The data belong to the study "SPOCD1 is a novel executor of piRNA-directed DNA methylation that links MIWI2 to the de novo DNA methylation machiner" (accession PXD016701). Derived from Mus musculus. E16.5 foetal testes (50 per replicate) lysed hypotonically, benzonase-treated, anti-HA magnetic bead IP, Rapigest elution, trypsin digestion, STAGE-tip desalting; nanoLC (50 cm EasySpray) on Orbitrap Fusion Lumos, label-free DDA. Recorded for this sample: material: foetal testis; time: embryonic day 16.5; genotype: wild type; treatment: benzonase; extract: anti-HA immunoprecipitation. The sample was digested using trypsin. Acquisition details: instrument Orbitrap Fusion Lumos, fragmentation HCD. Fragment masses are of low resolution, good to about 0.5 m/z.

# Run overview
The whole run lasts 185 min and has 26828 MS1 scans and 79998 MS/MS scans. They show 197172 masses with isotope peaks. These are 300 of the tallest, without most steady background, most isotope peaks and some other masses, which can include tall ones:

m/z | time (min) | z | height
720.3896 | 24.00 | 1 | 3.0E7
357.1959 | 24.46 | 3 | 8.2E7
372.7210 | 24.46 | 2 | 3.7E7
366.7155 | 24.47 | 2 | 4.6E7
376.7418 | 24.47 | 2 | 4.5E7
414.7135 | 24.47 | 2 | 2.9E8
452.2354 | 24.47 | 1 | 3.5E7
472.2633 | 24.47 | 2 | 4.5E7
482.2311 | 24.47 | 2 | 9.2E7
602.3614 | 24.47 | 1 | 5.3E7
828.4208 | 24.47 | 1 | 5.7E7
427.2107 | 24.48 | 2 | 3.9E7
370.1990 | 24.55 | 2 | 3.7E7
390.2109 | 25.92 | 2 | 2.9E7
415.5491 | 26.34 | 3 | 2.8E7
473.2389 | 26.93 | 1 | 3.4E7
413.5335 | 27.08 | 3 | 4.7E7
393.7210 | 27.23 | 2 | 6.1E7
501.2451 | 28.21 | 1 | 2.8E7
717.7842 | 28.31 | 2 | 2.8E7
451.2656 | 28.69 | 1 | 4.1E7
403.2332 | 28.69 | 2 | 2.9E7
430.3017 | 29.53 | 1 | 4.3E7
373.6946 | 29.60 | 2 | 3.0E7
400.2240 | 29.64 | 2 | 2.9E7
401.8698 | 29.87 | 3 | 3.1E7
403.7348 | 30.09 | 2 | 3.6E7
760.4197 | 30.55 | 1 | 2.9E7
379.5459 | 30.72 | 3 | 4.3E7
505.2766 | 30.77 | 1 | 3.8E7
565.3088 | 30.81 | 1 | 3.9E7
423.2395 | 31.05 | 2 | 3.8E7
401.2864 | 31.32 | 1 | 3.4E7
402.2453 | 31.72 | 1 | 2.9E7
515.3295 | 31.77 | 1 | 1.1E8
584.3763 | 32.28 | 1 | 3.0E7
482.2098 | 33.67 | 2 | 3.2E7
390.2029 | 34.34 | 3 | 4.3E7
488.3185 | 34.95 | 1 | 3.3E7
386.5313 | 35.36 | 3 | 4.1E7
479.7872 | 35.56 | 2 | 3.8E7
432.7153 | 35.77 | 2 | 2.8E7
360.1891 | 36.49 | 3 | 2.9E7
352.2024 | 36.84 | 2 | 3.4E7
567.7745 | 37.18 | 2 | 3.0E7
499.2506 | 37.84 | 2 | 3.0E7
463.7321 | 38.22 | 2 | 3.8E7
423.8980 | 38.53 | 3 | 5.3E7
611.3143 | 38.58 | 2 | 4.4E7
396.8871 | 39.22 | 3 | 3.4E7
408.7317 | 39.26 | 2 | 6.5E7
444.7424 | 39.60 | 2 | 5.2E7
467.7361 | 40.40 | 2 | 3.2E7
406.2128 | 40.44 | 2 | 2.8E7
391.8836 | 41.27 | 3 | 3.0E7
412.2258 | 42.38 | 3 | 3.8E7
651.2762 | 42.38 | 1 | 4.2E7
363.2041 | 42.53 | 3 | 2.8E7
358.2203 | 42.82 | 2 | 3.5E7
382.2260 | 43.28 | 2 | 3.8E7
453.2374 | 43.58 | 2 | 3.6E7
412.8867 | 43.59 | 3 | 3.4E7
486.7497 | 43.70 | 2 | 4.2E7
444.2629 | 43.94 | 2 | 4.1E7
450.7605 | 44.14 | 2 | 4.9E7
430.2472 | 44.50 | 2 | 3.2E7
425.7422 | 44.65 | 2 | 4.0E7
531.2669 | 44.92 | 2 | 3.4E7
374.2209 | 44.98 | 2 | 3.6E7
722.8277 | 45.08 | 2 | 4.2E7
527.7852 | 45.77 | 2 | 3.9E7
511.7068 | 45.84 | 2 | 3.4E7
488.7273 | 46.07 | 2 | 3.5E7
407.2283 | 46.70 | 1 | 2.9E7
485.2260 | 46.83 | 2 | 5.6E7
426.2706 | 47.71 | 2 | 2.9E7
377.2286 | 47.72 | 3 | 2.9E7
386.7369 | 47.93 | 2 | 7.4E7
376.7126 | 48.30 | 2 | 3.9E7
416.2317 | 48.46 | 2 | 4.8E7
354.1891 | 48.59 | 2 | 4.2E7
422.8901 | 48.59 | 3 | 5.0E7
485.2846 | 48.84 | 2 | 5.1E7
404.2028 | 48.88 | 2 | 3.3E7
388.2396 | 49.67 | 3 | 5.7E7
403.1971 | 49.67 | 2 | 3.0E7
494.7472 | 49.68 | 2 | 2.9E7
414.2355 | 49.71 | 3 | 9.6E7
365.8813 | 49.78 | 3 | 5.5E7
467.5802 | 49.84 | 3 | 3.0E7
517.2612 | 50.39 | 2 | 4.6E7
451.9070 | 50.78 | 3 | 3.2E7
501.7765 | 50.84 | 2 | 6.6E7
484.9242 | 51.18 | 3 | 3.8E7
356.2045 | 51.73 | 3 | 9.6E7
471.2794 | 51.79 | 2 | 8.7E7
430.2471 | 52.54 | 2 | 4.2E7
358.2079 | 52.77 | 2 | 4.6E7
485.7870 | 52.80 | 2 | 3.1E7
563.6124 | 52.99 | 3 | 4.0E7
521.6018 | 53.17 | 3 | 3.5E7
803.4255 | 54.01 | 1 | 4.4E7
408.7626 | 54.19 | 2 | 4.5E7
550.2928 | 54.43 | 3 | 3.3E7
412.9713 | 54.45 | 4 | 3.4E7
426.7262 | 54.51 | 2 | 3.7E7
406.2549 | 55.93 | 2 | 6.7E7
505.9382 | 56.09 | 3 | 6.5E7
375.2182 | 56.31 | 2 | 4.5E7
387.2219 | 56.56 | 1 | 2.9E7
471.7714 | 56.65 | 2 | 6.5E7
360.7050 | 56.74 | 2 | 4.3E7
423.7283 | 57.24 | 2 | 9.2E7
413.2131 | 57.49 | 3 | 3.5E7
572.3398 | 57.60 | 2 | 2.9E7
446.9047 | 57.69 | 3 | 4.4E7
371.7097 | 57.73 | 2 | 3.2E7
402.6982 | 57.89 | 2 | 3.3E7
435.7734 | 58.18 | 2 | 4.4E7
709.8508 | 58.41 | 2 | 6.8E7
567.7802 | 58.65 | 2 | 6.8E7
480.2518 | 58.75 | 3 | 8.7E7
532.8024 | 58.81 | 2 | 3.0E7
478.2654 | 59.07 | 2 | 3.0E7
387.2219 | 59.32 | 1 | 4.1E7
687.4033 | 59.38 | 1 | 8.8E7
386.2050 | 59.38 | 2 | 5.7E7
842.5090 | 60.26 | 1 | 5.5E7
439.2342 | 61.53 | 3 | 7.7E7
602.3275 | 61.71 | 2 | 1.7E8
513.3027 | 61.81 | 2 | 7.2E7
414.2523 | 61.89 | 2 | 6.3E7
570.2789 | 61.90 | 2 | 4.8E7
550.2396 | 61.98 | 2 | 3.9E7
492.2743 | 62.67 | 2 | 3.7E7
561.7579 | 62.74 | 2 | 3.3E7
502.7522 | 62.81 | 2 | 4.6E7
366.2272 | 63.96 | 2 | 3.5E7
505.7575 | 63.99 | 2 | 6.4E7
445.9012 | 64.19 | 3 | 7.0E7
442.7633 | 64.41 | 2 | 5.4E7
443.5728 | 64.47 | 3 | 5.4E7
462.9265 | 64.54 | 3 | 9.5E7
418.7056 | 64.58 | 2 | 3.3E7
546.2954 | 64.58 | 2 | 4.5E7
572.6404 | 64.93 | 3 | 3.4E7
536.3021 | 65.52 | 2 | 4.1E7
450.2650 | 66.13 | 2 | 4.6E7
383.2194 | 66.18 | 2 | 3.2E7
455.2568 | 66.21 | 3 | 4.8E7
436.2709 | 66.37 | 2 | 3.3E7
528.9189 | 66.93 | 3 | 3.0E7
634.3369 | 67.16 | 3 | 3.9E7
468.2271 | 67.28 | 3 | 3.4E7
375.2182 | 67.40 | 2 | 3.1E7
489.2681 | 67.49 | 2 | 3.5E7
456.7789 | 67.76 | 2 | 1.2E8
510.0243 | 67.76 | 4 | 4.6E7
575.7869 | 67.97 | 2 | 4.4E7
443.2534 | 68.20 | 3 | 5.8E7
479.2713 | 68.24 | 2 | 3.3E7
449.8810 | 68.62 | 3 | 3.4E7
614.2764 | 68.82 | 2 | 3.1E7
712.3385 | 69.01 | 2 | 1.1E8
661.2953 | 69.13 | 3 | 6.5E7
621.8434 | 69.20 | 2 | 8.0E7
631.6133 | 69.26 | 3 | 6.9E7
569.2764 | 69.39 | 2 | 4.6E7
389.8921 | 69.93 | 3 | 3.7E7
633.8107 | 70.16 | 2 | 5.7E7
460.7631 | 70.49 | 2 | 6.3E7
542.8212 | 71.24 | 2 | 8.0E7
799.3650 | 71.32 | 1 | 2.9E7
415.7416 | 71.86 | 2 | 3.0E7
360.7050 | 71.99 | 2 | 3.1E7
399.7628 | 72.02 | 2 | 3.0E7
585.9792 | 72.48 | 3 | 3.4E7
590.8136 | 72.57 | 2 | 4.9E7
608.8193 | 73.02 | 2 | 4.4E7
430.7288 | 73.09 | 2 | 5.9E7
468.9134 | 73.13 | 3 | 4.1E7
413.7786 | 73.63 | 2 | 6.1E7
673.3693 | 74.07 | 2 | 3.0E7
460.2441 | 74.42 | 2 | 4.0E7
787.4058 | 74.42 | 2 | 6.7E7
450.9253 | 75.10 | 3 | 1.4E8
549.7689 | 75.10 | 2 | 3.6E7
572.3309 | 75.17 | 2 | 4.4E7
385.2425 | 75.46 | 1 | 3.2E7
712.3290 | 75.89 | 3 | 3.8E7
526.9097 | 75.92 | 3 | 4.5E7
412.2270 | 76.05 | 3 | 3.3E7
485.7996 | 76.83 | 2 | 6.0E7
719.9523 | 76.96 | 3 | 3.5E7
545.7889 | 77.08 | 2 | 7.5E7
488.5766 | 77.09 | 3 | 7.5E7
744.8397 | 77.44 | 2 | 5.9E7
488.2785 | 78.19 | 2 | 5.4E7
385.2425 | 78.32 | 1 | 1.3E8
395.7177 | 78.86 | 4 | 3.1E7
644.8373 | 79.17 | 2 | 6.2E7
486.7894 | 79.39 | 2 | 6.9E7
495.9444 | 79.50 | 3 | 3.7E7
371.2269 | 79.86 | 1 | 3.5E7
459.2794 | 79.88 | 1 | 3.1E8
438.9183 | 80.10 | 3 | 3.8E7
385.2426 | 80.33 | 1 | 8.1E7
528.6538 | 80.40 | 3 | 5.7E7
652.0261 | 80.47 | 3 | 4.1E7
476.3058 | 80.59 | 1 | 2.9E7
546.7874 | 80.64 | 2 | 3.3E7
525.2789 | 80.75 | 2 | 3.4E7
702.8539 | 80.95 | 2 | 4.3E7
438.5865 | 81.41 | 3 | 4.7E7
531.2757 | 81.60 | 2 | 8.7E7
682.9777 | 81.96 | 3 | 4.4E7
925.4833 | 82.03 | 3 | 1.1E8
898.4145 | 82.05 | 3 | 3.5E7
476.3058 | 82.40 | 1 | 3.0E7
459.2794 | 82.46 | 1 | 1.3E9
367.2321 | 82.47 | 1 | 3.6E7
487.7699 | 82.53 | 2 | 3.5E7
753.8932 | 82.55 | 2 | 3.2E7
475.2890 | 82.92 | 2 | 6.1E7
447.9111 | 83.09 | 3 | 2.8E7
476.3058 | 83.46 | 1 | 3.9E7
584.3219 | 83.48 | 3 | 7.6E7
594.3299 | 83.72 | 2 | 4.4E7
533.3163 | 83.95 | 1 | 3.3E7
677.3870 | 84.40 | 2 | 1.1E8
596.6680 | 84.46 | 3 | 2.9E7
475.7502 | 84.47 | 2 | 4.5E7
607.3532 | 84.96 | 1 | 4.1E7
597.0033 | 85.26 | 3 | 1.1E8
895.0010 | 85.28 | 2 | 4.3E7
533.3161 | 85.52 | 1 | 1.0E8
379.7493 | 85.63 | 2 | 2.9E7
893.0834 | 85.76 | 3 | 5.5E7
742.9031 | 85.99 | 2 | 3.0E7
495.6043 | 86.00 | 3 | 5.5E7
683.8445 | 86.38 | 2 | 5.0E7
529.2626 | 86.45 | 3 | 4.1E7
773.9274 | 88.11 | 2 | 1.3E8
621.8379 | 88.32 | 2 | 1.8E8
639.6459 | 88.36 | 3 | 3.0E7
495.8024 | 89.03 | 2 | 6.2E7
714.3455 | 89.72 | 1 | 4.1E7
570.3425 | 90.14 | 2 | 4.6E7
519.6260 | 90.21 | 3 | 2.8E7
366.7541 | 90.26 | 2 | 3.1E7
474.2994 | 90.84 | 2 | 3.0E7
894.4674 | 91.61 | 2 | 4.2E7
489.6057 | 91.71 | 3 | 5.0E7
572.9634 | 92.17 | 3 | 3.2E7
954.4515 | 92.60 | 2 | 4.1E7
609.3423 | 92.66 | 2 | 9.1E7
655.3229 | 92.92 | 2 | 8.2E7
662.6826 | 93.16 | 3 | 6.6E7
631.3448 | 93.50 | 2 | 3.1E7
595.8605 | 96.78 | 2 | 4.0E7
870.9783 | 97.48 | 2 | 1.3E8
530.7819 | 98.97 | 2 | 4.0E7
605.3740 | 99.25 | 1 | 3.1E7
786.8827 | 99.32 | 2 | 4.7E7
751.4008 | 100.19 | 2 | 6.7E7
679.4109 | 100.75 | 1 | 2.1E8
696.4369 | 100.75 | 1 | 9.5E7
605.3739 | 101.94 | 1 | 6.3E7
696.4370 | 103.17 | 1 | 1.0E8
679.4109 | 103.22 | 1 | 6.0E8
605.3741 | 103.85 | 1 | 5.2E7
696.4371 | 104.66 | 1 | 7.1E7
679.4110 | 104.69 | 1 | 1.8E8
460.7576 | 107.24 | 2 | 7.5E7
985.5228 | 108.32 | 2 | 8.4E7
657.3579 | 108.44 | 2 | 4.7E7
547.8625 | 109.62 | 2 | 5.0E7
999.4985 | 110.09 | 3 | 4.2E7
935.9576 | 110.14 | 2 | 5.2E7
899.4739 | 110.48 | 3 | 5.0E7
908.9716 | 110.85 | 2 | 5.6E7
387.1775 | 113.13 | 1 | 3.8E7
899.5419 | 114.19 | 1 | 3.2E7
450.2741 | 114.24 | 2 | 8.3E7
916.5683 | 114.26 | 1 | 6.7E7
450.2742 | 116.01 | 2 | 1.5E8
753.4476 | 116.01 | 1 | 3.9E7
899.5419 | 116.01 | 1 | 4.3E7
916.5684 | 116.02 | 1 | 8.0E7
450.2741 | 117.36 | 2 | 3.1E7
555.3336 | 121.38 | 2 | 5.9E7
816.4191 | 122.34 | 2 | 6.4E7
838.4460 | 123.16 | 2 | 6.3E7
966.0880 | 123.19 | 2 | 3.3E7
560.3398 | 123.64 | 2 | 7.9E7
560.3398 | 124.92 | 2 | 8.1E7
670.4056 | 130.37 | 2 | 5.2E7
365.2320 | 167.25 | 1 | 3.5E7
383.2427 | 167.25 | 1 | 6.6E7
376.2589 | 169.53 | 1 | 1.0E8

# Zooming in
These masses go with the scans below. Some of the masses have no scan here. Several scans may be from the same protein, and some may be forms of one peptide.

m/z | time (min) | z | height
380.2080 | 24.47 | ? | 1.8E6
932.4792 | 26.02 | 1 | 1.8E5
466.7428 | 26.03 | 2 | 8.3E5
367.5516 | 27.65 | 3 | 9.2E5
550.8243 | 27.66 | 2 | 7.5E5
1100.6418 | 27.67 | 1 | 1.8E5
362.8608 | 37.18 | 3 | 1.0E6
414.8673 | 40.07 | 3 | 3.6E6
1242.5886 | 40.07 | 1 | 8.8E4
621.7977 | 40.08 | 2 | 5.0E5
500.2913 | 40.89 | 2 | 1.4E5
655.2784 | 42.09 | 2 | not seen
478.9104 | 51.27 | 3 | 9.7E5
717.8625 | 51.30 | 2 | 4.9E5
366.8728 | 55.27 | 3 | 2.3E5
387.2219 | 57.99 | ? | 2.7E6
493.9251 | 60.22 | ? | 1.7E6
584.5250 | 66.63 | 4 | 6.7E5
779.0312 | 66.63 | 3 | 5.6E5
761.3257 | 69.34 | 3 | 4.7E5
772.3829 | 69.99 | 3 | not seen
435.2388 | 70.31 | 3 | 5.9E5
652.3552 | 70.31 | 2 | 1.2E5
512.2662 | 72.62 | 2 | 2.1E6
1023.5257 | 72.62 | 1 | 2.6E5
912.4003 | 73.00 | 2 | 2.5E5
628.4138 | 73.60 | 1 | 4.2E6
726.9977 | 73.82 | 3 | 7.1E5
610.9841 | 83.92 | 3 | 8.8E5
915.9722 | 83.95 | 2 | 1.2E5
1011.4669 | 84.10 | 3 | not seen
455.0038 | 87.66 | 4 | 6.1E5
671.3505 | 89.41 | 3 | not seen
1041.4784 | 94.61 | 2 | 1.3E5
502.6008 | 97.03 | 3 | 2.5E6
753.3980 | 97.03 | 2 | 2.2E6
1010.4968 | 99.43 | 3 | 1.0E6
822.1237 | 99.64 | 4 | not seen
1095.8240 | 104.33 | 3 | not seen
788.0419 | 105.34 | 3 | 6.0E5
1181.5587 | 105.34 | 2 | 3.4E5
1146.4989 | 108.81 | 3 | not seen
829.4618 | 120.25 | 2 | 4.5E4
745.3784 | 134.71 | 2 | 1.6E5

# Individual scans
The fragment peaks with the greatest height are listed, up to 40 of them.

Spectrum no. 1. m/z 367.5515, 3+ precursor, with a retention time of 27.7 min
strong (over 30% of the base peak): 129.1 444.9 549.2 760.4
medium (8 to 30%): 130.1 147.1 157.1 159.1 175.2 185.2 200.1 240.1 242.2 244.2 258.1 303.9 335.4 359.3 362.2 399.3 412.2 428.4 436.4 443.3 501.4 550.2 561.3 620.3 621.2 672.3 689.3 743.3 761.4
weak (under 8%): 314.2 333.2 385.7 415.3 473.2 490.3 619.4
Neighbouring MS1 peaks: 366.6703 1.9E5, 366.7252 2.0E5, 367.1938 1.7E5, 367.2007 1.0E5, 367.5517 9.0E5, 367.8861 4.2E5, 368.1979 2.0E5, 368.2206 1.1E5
Fragment assignments:
ion	m/z
y1-H2O	129.1
y7	760.4
y8²⁺	444.9
a2	185.2
y7 isotope	761.4
y3	362.2
y5	561.3
y1	147.1
y9²⁺	501.4
y6	689.3
y7-NH3	743.3
y6-NH3	672.3
y2-NH3	258.1
b4	412.2
y4-NH3	473.2
y4	490.3
Top candidate: VLKAQAQSQK, fairly confident

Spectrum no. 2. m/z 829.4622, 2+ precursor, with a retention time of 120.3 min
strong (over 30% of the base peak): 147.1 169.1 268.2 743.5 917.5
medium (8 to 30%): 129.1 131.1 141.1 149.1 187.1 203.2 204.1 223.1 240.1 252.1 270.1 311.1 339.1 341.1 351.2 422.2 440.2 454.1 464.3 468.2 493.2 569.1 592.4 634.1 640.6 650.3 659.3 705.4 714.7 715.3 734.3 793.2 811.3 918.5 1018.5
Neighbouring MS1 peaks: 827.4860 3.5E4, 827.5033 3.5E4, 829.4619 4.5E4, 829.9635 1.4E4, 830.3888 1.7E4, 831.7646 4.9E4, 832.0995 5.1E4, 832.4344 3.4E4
Fragment assignments:
ion	m/z
y14²⁺	743.5
y1	147.1
y8	917.5
b4	341.1
y8 isotope	918.5
y9	1018.5
y3	351.2
y6	705.4
y4	464.3
b6-H2O	493.2
y2	204.1
b5-H2O	422.2
y1-H2O	129.1
y5	592.4
y12²⁺	659.3
b3	270.1
y2-NH3	187.1
b5	440.2
b3-H2O	252.1
Top candidate: ATPAVAETPDIKLFGK, confident

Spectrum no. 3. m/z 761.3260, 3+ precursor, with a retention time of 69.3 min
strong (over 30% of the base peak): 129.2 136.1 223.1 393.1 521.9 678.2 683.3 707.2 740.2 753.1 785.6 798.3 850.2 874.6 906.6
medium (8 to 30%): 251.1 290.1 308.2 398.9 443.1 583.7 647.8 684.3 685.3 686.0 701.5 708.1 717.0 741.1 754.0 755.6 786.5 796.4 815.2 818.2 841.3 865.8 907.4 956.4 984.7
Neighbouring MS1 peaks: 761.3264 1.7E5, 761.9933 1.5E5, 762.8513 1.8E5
Fragment assignments:
ion	m/z
Y immonium	136.1
y8²⁺	521.9
y5	683.3
y16³⁺	678.2
y12²⁺	785.6
y13²⁺ or b7	850.2
a2	223.1
y14²⁺	906.6
y17³⁺	707.2
y6	798.3
y5 isotope	684.3
a4	443.1
b2	251.1
parent-H2O³⁺	755.6
b3-H2O	290.1
b3	308.2
y11²⁺	717.0
Top candidate: YSGYLEHM[Oxidation]DKPFDSNC[Carbamidomethyl]FR, fairly confident

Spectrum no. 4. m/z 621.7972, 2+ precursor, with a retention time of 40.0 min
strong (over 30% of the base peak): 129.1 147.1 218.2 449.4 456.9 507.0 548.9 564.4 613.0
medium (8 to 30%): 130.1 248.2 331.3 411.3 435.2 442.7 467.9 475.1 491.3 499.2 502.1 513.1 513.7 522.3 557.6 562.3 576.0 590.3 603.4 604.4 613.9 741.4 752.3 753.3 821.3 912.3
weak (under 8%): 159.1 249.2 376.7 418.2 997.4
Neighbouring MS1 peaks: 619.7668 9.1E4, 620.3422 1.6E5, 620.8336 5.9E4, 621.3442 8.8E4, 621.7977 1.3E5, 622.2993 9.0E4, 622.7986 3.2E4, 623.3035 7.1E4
Fragment assignments:
ion	m/z
y8²⁺	507.0
b7²⁺	456.9
parent-H2O²⁺	613.0
b9²⁺	548.9
y7²⁺	449.4
y1	147.1
y1-H2O	129.1
y9²⁺	564.4
y2	218.2
y5	604.4
b6	752.3
y4	491.3
y3	331.3
b7	912.3
b4	502.1
b6 isotope	753.3
y6	741.4
a8	997.4
b6²⁺	376.7
Top candidate: DDDRHLC[Carbamidomethyl]LAK, confident

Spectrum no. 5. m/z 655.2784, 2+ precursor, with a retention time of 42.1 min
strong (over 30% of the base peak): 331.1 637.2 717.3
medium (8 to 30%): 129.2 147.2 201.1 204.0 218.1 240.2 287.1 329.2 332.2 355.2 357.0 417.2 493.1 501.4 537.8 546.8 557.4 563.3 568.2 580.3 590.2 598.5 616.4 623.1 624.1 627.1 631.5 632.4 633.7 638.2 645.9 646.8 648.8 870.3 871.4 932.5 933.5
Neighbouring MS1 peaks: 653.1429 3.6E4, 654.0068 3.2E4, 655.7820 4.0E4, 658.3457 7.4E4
Fragment assignments:
ion	m/z
y3	331.1
y7	717.3
b2	218.1
y9	932.5
y1-H2O	129.2
y6	616.4
y10²⁺	546.8
y11²⁺	627.1
y1	147.2
y5	501.4
y9 isotope	933.5
Top candidate: GC[Carbamidomethyl]C[Carbamidomethyl]SQTDGLPSK, confident

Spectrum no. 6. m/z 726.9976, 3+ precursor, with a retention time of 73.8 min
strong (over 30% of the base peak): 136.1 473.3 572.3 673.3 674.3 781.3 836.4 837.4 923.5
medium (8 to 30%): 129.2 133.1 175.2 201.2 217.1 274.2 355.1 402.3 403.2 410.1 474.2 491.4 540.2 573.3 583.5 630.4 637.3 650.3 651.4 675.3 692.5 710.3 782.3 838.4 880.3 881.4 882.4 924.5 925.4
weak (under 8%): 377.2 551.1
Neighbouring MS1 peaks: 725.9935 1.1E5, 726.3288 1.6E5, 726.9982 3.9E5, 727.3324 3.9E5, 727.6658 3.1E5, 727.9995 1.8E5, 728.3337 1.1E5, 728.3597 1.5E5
Fragment assignments:
ion	m/z
y6	673.3
y4	473.3
y7	836.4
y6 isotope	674.3
y5	572.3
y8	923.5
Y immonium	136.1
b6	781.3
y7 isotope	837.4
b7	880.3
y8 isotope	924.5
y4 isotope	474.2
y5 isotope	573.3
y3	402.3
b6 isotope	782.3
y1	175.2
b7 isotope	881.4
b5 or y11²⁺	650.3
b3-NH3	355.1
b8²⁺	491.4
y2	274.2
b9-NH3²⁺ or b9-H2O²⁺	540.2
Top candidate: NEKYDMVTDC[Carbamidomethyl]SYTVAQVR, confident

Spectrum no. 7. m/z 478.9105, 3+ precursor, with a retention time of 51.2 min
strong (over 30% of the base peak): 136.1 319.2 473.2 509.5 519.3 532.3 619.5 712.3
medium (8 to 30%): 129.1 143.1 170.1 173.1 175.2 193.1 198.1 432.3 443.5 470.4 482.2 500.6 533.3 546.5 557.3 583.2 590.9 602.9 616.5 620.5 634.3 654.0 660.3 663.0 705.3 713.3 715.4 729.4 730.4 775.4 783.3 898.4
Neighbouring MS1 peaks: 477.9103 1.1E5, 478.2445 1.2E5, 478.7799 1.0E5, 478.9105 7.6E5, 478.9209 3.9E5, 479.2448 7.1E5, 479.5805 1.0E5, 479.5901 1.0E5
Fragment assignments:
ion	m/z
y3	319.2
parent-H2O³⁺	473.2
y5	519.3
b6-H2O	712.3
y4	432.3
y6	634.3
y1	175.2
b8-H2O	898.4
b5-H2O	583.2
b4-H2O	482.2
y10²⁺	546.5
y7	705.3
b6-H2O isotope	713.3
Top candidate: ETLRTEADSISGR, confident

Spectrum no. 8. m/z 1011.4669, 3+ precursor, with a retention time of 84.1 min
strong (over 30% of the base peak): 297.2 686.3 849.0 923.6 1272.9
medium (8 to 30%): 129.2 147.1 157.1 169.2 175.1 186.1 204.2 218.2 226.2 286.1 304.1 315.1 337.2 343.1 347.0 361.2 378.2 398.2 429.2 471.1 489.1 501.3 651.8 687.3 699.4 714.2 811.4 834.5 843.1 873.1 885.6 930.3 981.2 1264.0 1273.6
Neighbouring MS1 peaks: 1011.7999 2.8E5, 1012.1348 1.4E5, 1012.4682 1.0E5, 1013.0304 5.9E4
Fragment assignments:
ion	m/z
y24²⁺	1272.9
y24³⁺	849.0
y6	686.3
y18²⁺	923.6
b3-H2O	286.1
b5	489.1
y1 or a2	147.1
y19²⁺ or b20-H2O²⁺	981.2
y6 isotope	687.3
y2	218.2
b2	175.1
b4	361.2
y1-H2O	129.2
b3	304.1
b2-H2O	157.1
b4-H2O	343.1
y17²⁺	873.1
Top candidate: SSEGQPQATWDTGASSSGPFPRDPELEAK, fairly confident

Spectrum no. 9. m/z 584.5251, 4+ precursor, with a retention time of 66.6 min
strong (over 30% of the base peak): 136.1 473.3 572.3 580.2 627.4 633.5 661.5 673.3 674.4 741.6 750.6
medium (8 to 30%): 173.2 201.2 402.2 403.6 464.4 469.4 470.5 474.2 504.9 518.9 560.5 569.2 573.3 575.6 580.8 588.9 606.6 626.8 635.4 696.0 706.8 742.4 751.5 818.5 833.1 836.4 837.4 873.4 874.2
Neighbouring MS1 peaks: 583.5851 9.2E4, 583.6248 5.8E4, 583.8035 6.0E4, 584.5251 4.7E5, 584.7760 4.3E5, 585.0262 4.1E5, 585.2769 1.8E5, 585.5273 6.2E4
Against scan 6, the neutral mass is about 156.10 Da heavier. Shared peaks include scan 6's y3, y4, y5, y6 and y7. Moved by the same mass, divided by the ion's charge: that scan's b8²⁺ to 569.2 (b9²⁺ here).
Fragment assignments:
ion	m/z
y4	473.3
y6	673.3
Y immonium	136.1
y5	572.3
y6 isotope	674.4
parent-H2O⁴⁺	580.2
b12²⁺	750.6
y5 isotope	573.3
y4 isotope	474.2
b10²⁺	626.8
y3	402.2
y7	836.4
b14³⁺	588.9
y7-H2O	818.5
b14-H2O²⁺	873.4
b6²⁺	403.6
b7²⁺	469.4
b11²⁺	706.8
b8²⁺	518.9
b9-H2O²⁺	560.5
y7 isotope	837.4
b9²⁺	569.2
Top candidate: RNEKYDMVTDC[Carbamidomethyl]SYTVAQVR, confident

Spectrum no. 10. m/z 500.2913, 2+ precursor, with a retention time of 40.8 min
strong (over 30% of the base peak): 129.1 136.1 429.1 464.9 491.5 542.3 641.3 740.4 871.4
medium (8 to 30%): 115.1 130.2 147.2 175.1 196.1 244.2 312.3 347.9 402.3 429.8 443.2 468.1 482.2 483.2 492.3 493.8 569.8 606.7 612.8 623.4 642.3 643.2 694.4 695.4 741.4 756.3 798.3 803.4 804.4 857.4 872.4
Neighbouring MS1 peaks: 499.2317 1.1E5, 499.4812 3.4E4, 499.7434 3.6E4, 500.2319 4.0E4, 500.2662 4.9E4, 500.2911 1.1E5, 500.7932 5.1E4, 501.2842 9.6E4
Fragment assignments:
ion	m/z
y7	740.4
y8	871.4
y6	641.3
parent-H2O²⁺	491.5
y5	542.3
y7 isotope	741.4
y8 isotope	872.4
y6-H2O	623.4
y1	175.1
y4	443.2
y6 isotope	642.3
Top candidate: KMVVVNPGR, confident

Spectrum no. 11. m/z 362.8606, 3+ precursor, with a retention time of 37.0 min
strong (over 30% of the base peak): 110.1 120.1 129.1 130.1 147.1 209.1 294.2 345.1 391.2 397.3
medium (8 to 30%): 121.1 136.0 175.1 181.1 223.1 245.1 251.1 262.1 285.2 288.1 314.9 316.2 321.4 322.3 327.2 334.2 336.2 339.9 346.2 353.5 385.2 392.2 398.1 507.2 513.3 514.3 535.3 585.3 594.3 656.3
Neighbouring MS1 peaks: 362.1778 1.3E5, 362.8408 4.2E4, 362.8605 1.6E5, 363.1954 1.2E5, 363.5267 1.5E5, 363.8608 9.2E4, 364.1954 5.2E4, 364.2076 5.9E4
Fragment assignments:
ion	m/z
H immonium	110.1
F immonium	120.1
y1-H2O	129.1
b7²⁺	397.3
y1	147.1
y2	294.2
b2	209.1
a2	181.1
y5²⁺ or b6²⁺	339.9
b3-H2O or b5²⁺	262.1
Top candidate: HAAELRDFK, confident

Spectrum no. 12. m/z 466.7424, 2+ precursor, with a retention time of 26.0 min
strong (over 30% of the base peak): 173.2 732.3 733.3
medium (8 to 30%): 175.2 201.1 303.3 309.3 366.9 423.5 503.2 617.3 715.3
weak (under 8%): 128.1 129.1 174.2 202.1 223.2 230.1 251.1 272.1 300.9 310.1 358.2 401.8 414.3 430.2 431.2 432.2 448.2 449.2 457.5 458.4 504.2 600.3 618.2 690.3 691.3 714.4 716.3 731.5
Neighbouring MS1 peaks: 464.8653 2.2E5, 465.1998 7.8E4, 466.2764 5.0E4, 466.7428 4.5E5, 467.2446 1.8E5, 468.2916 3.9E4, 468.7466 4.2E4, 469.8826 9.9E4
Fragment assignments:
ion	m/z
a2	173.2
y6	732.3
y6 isotope	733.3
y6²⁺	366.9
b2	201.1
y6-NH3	715.3
y1	175.2
y2	303.3
y4	503.2
y7²⁺	423.5
y6-H2O	714.4
y6-NH3 isotope	716.3
y4 isotope	504.2
b4	430.2
y5-H2O	600.3
Top candidate: SLNDTVQR, fairly confident

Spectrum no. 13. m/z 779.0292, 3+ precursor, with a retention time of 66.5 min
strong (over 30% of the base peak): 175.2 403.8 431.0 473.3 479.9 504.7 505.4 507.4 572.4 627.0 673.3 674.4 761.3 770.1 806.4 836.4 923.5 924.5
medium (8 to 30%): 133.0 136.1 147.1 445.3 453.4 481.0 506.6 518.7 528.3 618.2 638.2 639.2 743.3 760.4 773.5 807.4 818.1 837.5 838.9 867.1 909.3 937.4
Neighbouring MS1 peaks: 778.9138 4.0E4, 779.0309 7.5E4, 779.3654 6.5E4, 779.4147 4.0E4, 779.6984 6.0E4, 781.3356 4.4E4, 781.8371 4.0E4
Same neutral mass as scan 9, at another charge and at about the same time. The peaks in common include that scan's b6²⁺, b8²⁺, b10²⁺, y4, y5, y6 and y7.
Fragment assignments:
ion	m/z
y6	673.3
y8	923.5
y4	473.3
y7	836.4
y5	572.4
b10²⁺	627.0
y6 isotope	674.4
y1	175.2
y8 isotope	924.5
b6	806.4
b6²⁺	403.8
y7 isotope	837.5
b8²⁺	518.7
b4	528.3
Y immonium	136.1
b6 isotope	807.4
b7	937.4
Top candidate: RNEKYDMVTDC[Carbamidomethyl]SYTVAQVR, confident

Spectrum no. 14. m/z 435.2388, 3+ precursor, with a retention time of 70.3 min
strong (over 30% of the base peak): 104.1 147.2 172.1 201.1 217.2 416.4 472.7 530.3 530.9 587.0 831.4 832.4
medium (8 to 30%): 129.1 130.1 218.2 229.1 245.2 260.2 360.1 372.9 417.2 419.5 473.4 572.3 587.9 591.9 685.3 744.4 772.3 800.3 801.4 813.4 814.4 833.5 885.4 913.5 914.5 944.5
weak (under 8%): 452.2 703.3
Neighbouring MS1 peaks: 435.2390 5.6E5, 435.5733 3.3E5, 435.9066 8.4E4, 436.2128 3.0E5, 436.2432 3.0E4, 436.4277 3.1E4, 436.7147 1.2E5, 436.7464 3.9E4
Fragment assignments:
ion	m/z
a2	217.2
y8	831.4
y11²⁺	587.0
y10²⁺	530.3
M immonium	104.1
y1	147.2
y4 or y8²⁺	416.4
y9²⁺	472.7
y8 isotope	832.4
y1-H2O	129.1
y7	744.4
y2	260.2
b2	245.2
y5	572.3
y8-NH3	814.4
b3	360.1
y9	944.5
y7²⁺	372.9
Top candidate: MLDISGDRGVLK, confident

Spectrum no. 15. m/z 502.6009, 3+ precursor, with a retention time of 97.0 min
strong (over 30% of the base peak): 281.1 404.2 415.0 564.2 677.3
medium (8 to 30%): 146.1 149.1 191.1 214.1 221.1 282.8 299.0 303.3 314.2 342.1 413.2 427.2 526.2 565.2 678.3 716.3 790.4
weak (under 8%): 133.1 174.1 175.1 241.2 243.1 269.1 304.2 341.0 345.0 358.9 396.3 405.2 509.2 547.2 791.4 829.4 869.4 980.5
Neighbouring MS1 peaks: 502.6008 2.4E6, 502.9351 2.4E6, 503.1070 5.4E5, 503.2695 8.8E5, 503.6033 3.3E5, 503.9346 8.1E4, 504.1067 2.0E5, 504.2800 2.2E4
Fragment assignments:
ion	m/z
y5	564.2
y6	677.3
b7²⁺	415.0
y4	404.2
y7	790.4
b4	413.2
y5 isotope	565.2
b5	526.2
b3	342.1
y6 isotope	678.3
y3	303.3
a3	314.2
y5²⁺	282.8
b6	716.3
b2	214.1
y7 isotope	791.4
b6²⁺	358.9
b5-NH3	509.2
b7	829.4
y4 isotope	405.2
y8	980.5
Top candidate: VNQAIW[Trp->Kynurenin]LLC[Carbamidomethyl]TGAR, fairly confident

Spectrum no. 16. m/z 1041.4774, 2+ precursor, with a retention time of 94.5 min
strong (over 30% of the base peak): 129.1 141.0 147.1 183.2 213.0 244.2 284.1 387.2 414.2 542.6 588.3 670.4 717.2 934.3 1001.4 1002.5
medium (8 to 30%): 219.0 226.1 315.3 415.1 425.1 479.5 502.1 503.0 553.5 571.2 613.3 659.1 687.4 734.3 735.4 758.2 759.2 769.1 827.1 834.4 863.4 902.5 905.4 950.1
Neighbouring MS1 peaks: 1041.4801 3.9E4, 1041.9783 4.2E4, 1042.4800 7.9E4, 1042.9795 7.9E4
Fragment assignments:
ion	m/z
y10	1001.4
y2	244.2
b3	284.1
y1	147.1
y7	670.4
y10 isotope	1002.5
b9	934.3
a2	141.0
y4	414.2
y1-H2O	129.1
b6-H2O	571.2
y6	613.3
b5	502.1
y3	315.3
y2-H2O	226.1
y16²⁺	834.4
Top candidate: APDMSSSEEFPSFGAQVAPK, confident

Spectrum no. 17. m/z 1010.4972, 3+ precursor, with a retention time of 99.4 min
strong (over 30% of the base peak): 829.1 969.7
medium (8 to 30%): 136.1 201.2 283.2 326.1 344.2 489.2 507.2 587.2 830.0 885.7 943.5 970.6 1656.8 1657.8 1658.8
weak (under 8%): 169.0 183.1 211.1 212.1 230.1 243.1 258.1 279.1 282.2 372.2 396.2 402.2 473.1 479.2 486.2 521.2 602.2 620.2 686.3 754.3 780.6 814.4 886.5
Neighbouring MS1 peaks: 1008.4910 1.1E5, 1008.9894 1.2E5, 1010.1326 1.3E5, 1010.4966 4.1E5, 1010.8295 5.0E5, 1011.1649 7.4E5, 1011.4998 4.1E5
Fragment assignments:
ion	m/z
y16²⁺	829.1
y19²⁺	969.7
y16	1656.8
y17²⁺	885.7
y16 isotope	1657.8
b3	344.2
Y immonium	136.1
b3-H2O	326.1
y7	587.2
b4	507.2
b4-H2O	489.2
a2 or y2-NH3	201.2
y10	943.5
y6	486.2
a4	479.2
y15²⁺	780.6
y3-NH3	258.1
y9	814.4
y8	686.3
y4	372.2
b5	620.2
b5-H2O	602.2
b2-H2O	211.1
Top candidate: EVDYLETQNPALPC[Carbamidomethyl]VELDEKVTGGPGAK, fairly confident

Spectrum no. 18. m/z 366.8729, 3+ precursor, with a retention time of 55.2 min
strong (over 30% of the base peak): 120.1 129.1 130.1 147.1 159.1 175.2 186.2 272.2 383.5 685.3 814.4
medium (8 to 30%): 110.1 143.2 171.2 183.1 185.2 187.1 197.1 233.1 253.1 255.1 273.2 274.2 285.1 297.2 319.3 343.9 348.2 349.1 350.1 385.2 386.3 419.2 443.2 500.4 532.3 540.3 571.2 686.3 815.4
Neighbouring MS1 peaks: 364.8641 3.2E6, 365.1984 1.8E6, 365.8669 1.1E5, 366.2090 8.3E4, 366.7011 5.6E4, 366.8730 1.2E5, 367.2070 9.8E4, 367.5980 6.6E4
Fragment assignments:
ion	m/z
a2	129.1
y2	272.2
y1	175.2
y6	814.4
y5	685.3
W immonium	159.1
b6-NH3²⁺ or b6-H2O²⁺	349.1
y2-NH3	255.1
b3²⁺	143.2
y3	385.2
y8²⁺	500.4
y6 isotope	815.4
y4	571.2
y5 isotope	686.3
b3	285.1
Top candidate: VGKENWLPR, confident

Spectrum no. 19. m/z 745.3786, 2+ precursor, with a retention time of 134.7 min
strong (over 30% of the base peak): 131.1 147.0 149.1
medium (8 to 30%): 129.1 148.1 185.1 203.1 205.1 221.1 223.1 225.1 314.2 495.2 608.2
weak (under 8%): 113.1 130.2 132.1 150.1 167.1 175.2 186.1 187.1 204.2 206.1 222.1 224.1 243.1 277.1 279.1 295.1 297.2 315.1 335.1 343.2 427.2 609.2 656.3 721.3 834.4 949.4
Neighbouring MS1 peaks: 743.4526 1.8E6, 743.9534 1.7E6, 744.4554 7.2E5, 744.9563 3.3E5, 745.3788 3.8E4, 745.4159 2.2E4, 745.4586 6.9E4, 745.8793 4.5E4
Fragment assignments:
ion	m/z
b3	314.2
b2-H2O	225.1
y4	608.2
y3	495.2
y5	721.3
b2	243.1
b6	656.3
y6	834.4
b4	427.2
y7	949.4
y1	175.2
b3-NH3	297.2
y2	335.1
y4 isotope	609.2
Top candidate: [Acetyl]-SLALNDLLIC[Carbamidomethyl]C[Carbamidomethyl]R, confident

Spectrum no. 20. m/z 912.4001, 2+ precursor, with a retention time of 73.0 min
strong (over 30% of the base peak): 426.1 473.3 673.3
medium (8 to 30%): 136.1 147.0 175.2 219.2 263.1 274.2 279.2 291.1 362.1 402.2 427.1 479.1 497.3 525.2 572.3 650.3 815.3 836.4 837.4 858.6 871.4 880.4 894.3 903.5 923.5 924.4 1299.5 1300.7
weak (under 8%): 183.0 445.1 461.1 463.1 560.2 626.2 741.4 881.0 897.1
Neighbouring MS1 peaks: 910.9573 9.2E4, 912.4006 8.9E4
Relative to scan 6, this peptide measures about 355.19 Da lighter. Recurring here: that scan's y1, y2, y3, y4, y5, y6, y7 and y8. Moved by the same mass: scan 6's b6 to 426.1 (b3 here), b7 to 525.2 (b4 here).
Fragment assignments:
ion	m/z
b3	426.1
y4	473.3
y6	673.3
y8	923.5
y11	1299.5
y7	836.4
y1	175.2
y3	402.2
y5	572.3
y8 isotope	924.4
y11 isotope	1300.7
y7 isotope	837.4
b3 isotope	427.1
b2	279.2
y2	274.2
b4	525.2
y11²⁺	650.3
parent-H2O²⁺	903.5
b6	741.4
b5	626.2
Top candidate: YDM[Oxidation]VTDC[Carbamidomethyl]SYTVAQVR, confident

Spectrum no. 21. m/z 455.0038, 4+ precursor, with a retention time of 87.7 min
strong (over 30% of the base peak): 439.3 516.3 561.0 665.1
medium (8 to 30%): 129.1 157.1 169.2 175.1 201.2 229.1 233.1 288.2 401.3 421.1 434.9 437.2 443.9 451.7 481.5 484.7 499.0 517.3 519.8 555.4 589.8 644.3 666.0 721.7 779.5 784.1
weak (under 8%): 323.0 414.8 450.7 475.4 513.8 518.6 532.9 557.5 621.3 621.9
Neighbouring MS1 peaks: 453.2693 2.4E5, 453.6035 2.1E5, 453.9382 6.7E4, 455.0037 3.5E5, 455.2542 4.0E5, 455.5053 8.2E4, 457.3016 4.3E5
Fragment assignments:
ion	m/z
y12²⁺	665.1
y4	516.3
y3²⁺	201.2
b8-H2O²⁺ or y12³⁺	443.9
y14³⁺	519.8
a2	233.1
y3	401.3
y4 isotope	517.3
b9²⁺ or y13³⁺	481.5
y13²⁺	721.7
y2	288.2
b12³⁺	434.9
y1	175.1
y5	644.3
y1-H2O	157.1
y11²⁺	621.3
y11³⁺	414.8
parent-H2O⁴⁺	450.7
y15³⁺	557.5
Top candidate: M[Oxidation]LDISGDRGVLKDIIR, confident

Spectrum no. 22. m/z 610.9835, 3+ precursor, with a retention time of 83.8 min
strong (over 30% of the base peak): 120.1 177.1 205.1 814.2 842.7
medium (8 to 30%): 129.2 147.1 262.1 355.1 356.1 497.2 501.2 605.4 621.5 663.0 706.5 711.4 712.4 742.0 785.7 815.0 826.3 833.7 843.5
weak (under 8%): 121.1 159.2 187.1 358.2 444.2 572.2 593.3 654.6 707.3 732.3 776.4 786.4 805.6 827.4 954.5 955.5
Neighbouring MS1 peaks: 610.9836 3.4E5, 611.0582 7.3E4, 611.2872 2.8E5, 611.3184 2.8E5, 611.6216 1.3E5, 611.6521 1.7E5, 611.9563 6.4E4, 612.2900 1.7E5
Fragment assignments:
ion	m/z
y17²⁺	842.7
F immonium	120.1
y16²⁺	814.2
b2	205.1
a2	177.1
y7	711.4
y15²⁺	785.7
y14²⁺	742.0
y13²⁺	706.5
y5	501.2
y7²⁺	356.1
b3	262.1
y1	147.1
y1-H2O	129.2
y11²⁺	621.5
y8	826.3
b2-H2O	187.1
y4	444.2
y9	954.5
W immonium	159.2
b8	776.4
b7-H2O	572.2
Top candidate: FGGSAGLWTKDPLGPAEK, confident

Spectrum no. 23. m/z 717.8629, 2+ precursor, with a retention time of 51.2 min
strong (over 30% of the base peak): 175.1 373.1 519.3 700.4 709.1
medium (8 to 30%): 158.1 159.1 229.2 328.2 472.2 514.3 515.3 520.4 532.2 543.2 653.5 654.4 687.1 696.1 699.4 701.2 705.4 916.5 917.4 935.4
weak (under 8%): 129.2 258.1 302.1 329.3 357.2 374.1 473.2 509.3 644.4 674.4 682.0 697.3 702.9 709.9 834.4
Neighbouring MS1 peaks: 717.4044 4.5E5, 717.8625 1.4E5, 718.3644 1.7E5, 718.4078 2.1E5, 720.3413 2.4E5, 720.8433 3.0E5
Same neutral mass as scan 7, in a different charge state and at about the same time. The peaks in common include that scan's y1, y5 and y7.
Fragment assignments:
ion	m/z
parent-H2O²⁺	709.1
y1	175.1
y5	519.3
a4	472.2
b8	916.5
y12²⁺	653.5
b8 isotope	917.4
y5 isotope	520.4
y9	935.4
y1-NH3	158.1
y7	705.4
y3-NH3	302.1
y12-H2O²⁺	644.4
y8	834.4
Top candidate: ETLRTEADSISGR, confident

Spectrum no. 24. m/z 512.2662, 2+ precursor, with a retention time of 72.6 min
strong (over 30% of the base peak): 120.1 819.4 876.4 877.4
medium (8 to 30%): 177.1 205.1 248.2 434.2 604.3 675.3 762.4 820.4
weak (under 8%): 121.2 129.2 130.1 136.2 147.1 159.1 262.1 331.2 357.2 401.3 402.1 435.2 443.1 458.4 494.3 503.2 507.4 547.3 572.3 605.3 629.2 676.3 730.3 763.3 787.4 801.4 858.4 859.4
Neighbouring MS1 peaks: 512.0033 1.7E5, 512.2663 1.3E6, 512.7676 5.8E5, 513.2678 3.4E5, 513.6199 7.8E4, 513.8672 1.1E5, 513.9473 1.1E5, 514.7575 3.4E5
Against scan 22, this peptide measures about 807.41 Da lighter. The peaks in common include that scan's b2, b3 and y1.
Fragment assignments:
ion	m/z
y9	876.4
y8	819.4
b2	205.1
y5	604.3
y6	675.3
y8 isotope	820.4
a2	177.1
y3	434.2
y7	762.4
y2	248.2
b3	262.1
W immonium	159.1
y6 isotope	676.3
y9-H2O	858.4
y1	147.1
y5 isotope	605.3
parent-H2O²⁺	503.2
y7 isotope	763.3
y4	547.3
y8-H2O	801.4
y3 isotope	435.2
b4-H2O	331.2
b7-H2O	572.3
Top candidate: FGGSAGLWTK, confident

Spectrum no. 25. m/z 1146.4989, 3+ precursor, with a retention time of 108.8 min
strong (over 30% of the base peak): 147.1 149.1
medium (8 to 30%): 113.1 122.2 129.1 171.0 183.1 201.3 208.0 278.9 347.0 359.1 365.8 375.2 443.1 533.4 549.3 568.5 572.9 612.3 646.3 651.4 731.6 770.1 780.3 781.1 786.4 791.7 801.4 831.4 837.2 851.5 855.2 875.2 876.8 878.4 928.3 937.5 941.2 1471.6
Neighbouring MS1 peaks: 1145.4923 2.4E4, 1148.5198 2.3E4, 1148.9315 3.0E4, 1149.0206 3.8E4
Fragment assignments: none
Top candidate: none found

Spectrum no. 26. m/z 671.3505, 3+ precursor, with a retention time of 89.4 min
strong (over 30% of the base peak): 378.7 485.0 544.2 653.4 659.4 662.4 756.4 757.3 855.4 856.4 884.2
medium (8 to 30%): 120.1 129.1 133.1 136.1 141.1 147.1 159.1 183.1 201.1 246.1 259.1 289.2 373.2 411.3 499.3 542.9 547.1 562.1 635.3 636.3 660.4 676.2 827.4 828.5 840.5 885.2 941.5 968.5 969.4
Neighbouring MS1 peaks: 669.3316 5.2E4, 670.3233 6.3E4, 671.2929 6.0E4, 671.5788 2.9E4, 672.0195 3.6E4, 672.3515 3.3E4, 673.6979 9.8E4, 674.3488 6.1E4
Fragment assignments:
ion	m/z
y7 or b6	756.4
b7	855.4
b6²⁺ or y7²⁺	378.7
y6 or b5	659.4
b7 isotope	856.4
y5	544.2
b15²⁺ or y8	884.2
b8²⁺	485.0
b14²⁺	840.5
b8	968.5
a7	827.4
F immonium	120.1
y2	246.1
Top candidate: LRELFPVLC[Carbamidomethyl]QPDNPSAR, confident

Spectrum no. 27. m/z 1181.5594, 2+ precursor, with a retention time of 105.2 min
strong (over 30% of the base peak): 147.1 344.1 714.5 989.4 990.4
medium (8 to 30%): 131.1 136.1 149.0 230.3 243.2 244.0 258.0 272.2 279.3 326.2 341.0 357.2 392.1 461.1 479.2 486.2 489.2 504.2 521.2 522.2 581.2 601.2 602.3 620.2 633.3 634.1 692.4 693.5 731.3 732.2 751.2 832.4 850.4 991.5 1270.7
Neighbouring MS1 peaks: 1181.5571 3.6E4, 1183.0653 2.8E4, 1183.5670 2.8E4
Relative to scan 17, the neutral mass is about 667.37 Da lighter. The peaks in common include that scan's b3 and b5. Moved by the same mass: scan 17's y9 to 147.1 (y1 here), y16 to 989.4 (y8 here).
Fragment assignments:
ion	m/z
y8	989.4
y8 isotope	990.4
y1	147.1
b3	344.1
Y immonium	136.1
y4	504.2
b4-H2O	489.2
a4	479.2
b5	620.2
y5	633.3
b3-H2O	326.2
y4-H2O	486.2
y6 or b6-NH3	732.2
b7	850.4
b7-H2O	832.4
b6-H2O	731.3
y11	1270.7
Top candidate: EVDYLETQNPALPC[Carbamidomethyl]VELDEK, confident

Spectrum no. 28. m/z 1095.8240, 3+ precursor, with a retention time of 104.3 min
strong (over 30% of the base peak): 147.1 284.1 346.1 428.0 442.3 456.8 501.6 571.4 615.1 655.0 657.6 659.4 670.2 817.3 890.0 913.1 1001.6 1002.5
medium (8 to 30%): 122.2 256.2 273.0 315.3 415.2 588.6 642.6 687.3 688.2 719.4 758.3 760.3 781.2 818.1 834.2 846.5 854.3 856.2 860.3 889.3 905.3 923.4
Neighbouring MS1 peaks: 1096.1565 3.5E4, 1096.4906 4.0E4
Compared with scan 16, the neutral mass is about 1203.51 Da heavier. The peaks in common include that scan's y1, y3, y7, y10 and y16²⁺.
Fragment assignments:
ion	m/z
y10	1001.6
y1	147.1
b3	284.1
y10 isotope	1002.5
y8	817.3
y7	670.2
b5	571.4
b13²⁺	687.3
y3	315.3
y16²⁺	834.2
b8	860.3
a3	256.2
Top candidate: DAPWTSN[Deamidated]SSEKAPDMSSSEEFPSFGAQVAPK, tentative / DAPWTSNSSEKAPDMSSSEEFPSFGAQVAPK at M+1, doubtful
Either deamidation, or the instrument picked a heavier isotope.

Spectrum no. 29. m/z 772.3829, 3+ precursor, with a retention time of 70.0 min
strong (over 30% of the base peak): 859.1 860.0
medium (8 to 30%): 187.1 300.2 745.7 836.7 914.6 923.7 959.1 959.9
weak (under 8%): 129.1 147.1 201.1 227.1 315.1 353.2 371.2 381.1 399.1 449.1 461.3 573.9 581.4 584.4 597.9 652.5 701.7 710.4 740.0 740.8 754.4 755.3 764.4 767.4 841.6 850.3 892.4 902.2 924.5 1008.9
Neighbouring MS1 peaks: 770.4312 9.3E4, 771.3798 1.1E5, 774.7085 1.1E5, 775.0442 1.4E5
Fragment assignments:
ion	m/z
y18²⁺	859.1
y20²⁺	959.1
b3	300.2
b2	187.1
y19-H2O²⁺	914.6
y19²⁺	923.7
y16²⁺	745.7
y1	147.1
y9	892.4
y4	461.3
b6-H2O	581.4
b4	399.1
Top candidate: EGLVAEPEAQGDGGLSGSSLGEKK, fairly confident

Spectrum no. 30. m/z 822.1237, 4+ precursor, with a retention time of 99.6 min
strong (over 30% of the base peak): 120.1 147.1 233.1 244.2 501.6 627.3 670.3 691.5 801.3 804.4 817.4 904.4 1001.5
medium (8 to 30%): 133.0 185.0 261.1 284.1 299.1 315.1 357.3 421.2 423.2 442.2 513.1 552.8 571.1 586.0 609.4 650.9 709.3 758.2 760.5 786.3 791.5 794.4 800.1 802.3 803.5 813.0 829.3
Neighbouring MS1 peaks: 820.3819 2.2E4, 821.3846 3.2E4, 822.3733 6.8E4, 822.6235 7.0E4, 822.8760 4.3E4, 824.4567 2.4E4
Fragment assignments:
ion	m/z
F immonium	120.1
y1	147.1
y10	1001.5
y7	670.3
y8	817.4
y9	904.4
y2	244.2
b3	284.1
b5	571.1
a4	442.2
y3	315.1
Top candidate: DAPWTSNSSEKAPDMSSSEEFPSFGAQVAPK at M+1, fairly confident

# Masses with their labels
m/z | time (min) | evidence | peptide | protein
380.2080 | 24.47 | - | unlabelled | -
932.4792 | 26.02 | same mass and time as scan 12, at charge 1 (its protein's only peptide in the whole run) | SLNDTVQR | Bicral (rests on one peptide)
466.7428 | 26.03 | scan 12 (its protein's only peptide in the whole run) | SLNDTVQR | Bicral (rests on one peptide)
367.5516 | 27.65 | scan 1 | VLKAQAQSQK | Rpl34
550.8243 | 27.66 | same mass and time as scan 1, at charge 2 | VLKAQAQSQK | Rpl34
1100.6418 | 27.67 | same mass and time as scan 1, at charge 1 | VLKAQAQSQK | Rpl34
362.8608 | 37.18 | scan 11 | HAAELRDFK | a variant or close relative of Olfml3
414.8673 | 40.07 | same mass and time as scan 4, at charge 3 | DDDRHLC[Carbamidomethyl]LAK | Olfml3
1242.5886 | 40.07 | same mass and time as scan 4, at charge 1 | DDDRHLC[Carbamidomethyl]LAK | Olfml3
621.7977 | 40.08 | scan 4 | DDDRHLC[Carbamidomethyl]LAK | Olfml3
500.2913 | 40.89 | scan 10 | KMVVVNPGR | Smarcal1
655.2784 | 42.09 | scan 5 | GC[Carbamidomethyl]C[Carbamidomethyl]SQTDGLPSK | Atm
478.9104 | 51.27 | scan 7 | ETLRTEADSISGR | Olfml3
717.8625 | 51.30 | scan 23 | ETLRTEADSISGR | Olfml3
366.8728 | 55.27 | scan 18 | VGKENWLPR | Itch
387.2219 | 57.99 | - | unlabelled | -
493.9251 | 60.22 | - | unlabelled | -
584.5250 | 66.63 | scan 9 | RNEKYDMVTDC[Carbamidomethyl]SYTVAQVR | Olfml3
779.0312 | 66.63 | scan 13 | RNEKYDMVTDC[Carbamidomethyl]SYTVAQVR | Olfml3
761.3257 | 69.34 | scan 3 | YSGYLEHM[Oxidation]DKPFDSNC[Carbamidomethyl]FR | Fkbp6
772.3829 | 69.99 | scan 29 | EGLVAEPEAQGDGGLSGSSLGEKK | Prrc2b
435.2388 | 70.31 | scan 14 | MLDISGDRGVLK | Fkbp6
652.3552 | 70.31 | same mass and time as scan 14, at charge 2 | MLDISGDRGVLK | Fkbp6
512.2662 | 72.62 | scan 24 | FGGSAGLWTK | Olfml3
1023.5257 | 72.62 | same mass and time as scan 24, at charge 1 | FGGSAGLWTK | Olfml3
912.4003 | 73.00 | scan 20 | YDM[Oxidation]VTDC[Carbamidomethyl]SYTVAQVR | Olfml3
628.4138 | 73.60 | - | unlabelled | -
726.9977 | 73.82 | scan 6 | NEKYDMVTDC[Carbamidomethyl]SYTVAQVR | Olfml3
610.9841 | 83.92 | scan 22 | FGGSAGLWTKDPLGPAEK | Olfml3
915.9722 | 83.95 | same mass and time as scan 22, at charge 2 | FGGSAGLWTKDPLGPAEK | Olfml3
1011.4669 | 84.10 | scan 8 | SSEGQPQATWDTGASSSGPFPRDPELEAK | Smarcal1
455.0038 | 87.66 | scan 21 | M[Oxidation]LDISGDRGVLKDIIR | Fkbp6
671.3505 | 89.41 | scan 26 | LRELFPVLC[Carbamidomethyl]QPDNPSAR | Dhx8
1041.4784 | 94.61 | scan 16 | APDMSSSEEFPSFGAQVAPK | Hdlbp
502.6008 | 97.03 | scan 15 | VNQAIW[Trp->Kynurenin]LLC[Carbamidomethyl]TGAR | Rps5
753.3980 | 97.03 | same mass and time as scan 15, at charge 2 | VNQAIW[Trp->Kynurenin]LLC[Carbamidomethyl]TGAR | Rps5
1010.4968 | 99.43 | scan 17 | EVDYLETQNPALPC[Carbamidomethyl]VELDEKVTGGPGAK | Olfml3
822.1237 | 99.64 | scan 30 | DAPWTSNSSEKAPDMSSSEEFPSFGAQVAPK at M+1 | Hdlbp
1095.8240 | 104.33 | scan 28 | DAPWTSN[Deamidated]SSEKAPDMSSSEEFPSFGAQVAPK (uncertain) | Hdlbp, if the peptide is right
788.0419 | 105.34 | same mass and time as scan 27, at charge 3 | EVDYLETQNPALPC[Carbamidomethyl]VELDEK | Olfml3
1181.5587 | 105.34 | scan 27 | EVDYLETQNPALPC[Carbamidomethyl]VELDEK | Olfml3
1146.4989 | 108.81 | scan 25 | unlabelled | -
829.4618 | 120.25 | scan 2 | ATPAVAETPDIKLFGK | Rps5
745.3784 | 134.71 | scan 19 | [Acetyl]-SLALNDLLIC[Carbamidomethyl]C[Carbamidomethyl]R | Atm

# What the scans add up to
- Scans 2 and 15: 2 peptides of Small ribosomal subunit protein uS7 (Rps5, P97461). These scans cover residues 7-22 and 147-159 of its 204 residues.
- Scans 3, 14 and 21: 3 peptides of Inactive peptidyl-prolyl cis-trans isomerase FKBP6 (Fkbp6, Q91XW8). These scans cover residues 29-44 and 61-78 of its 327 residues.
- Scans 4, 6, 7, 9, 11, 13, 17, 20, 22, 23, 24 and 27: 10 peptides of Olfactomedin-like protein 3 (Olfml3, Q8BK62) or of its close relatives.
- Scans 5 and 19: 2 peptides of Serine-protein kinase ATM (Atm, Q62388). These scans cover residues 2-13 and 197-208 of its 3066 residues.
- Scans 8 and 10: 2 peptides of SWI/SNF-related matrix-associated actin-dependent regulator of chromatin subfamily A-like protein 1 (Smarcal1, Q8BJL0). These scans cover residues 132-160 and 619-627 of its 910 residues.
- Scans 16 and 30: 2 peptides of Vigilin (Hdlbp, Q8VDJ3). These scans cover residues 1230-1260 of its 1268 residues. Scan 28 may belong here too.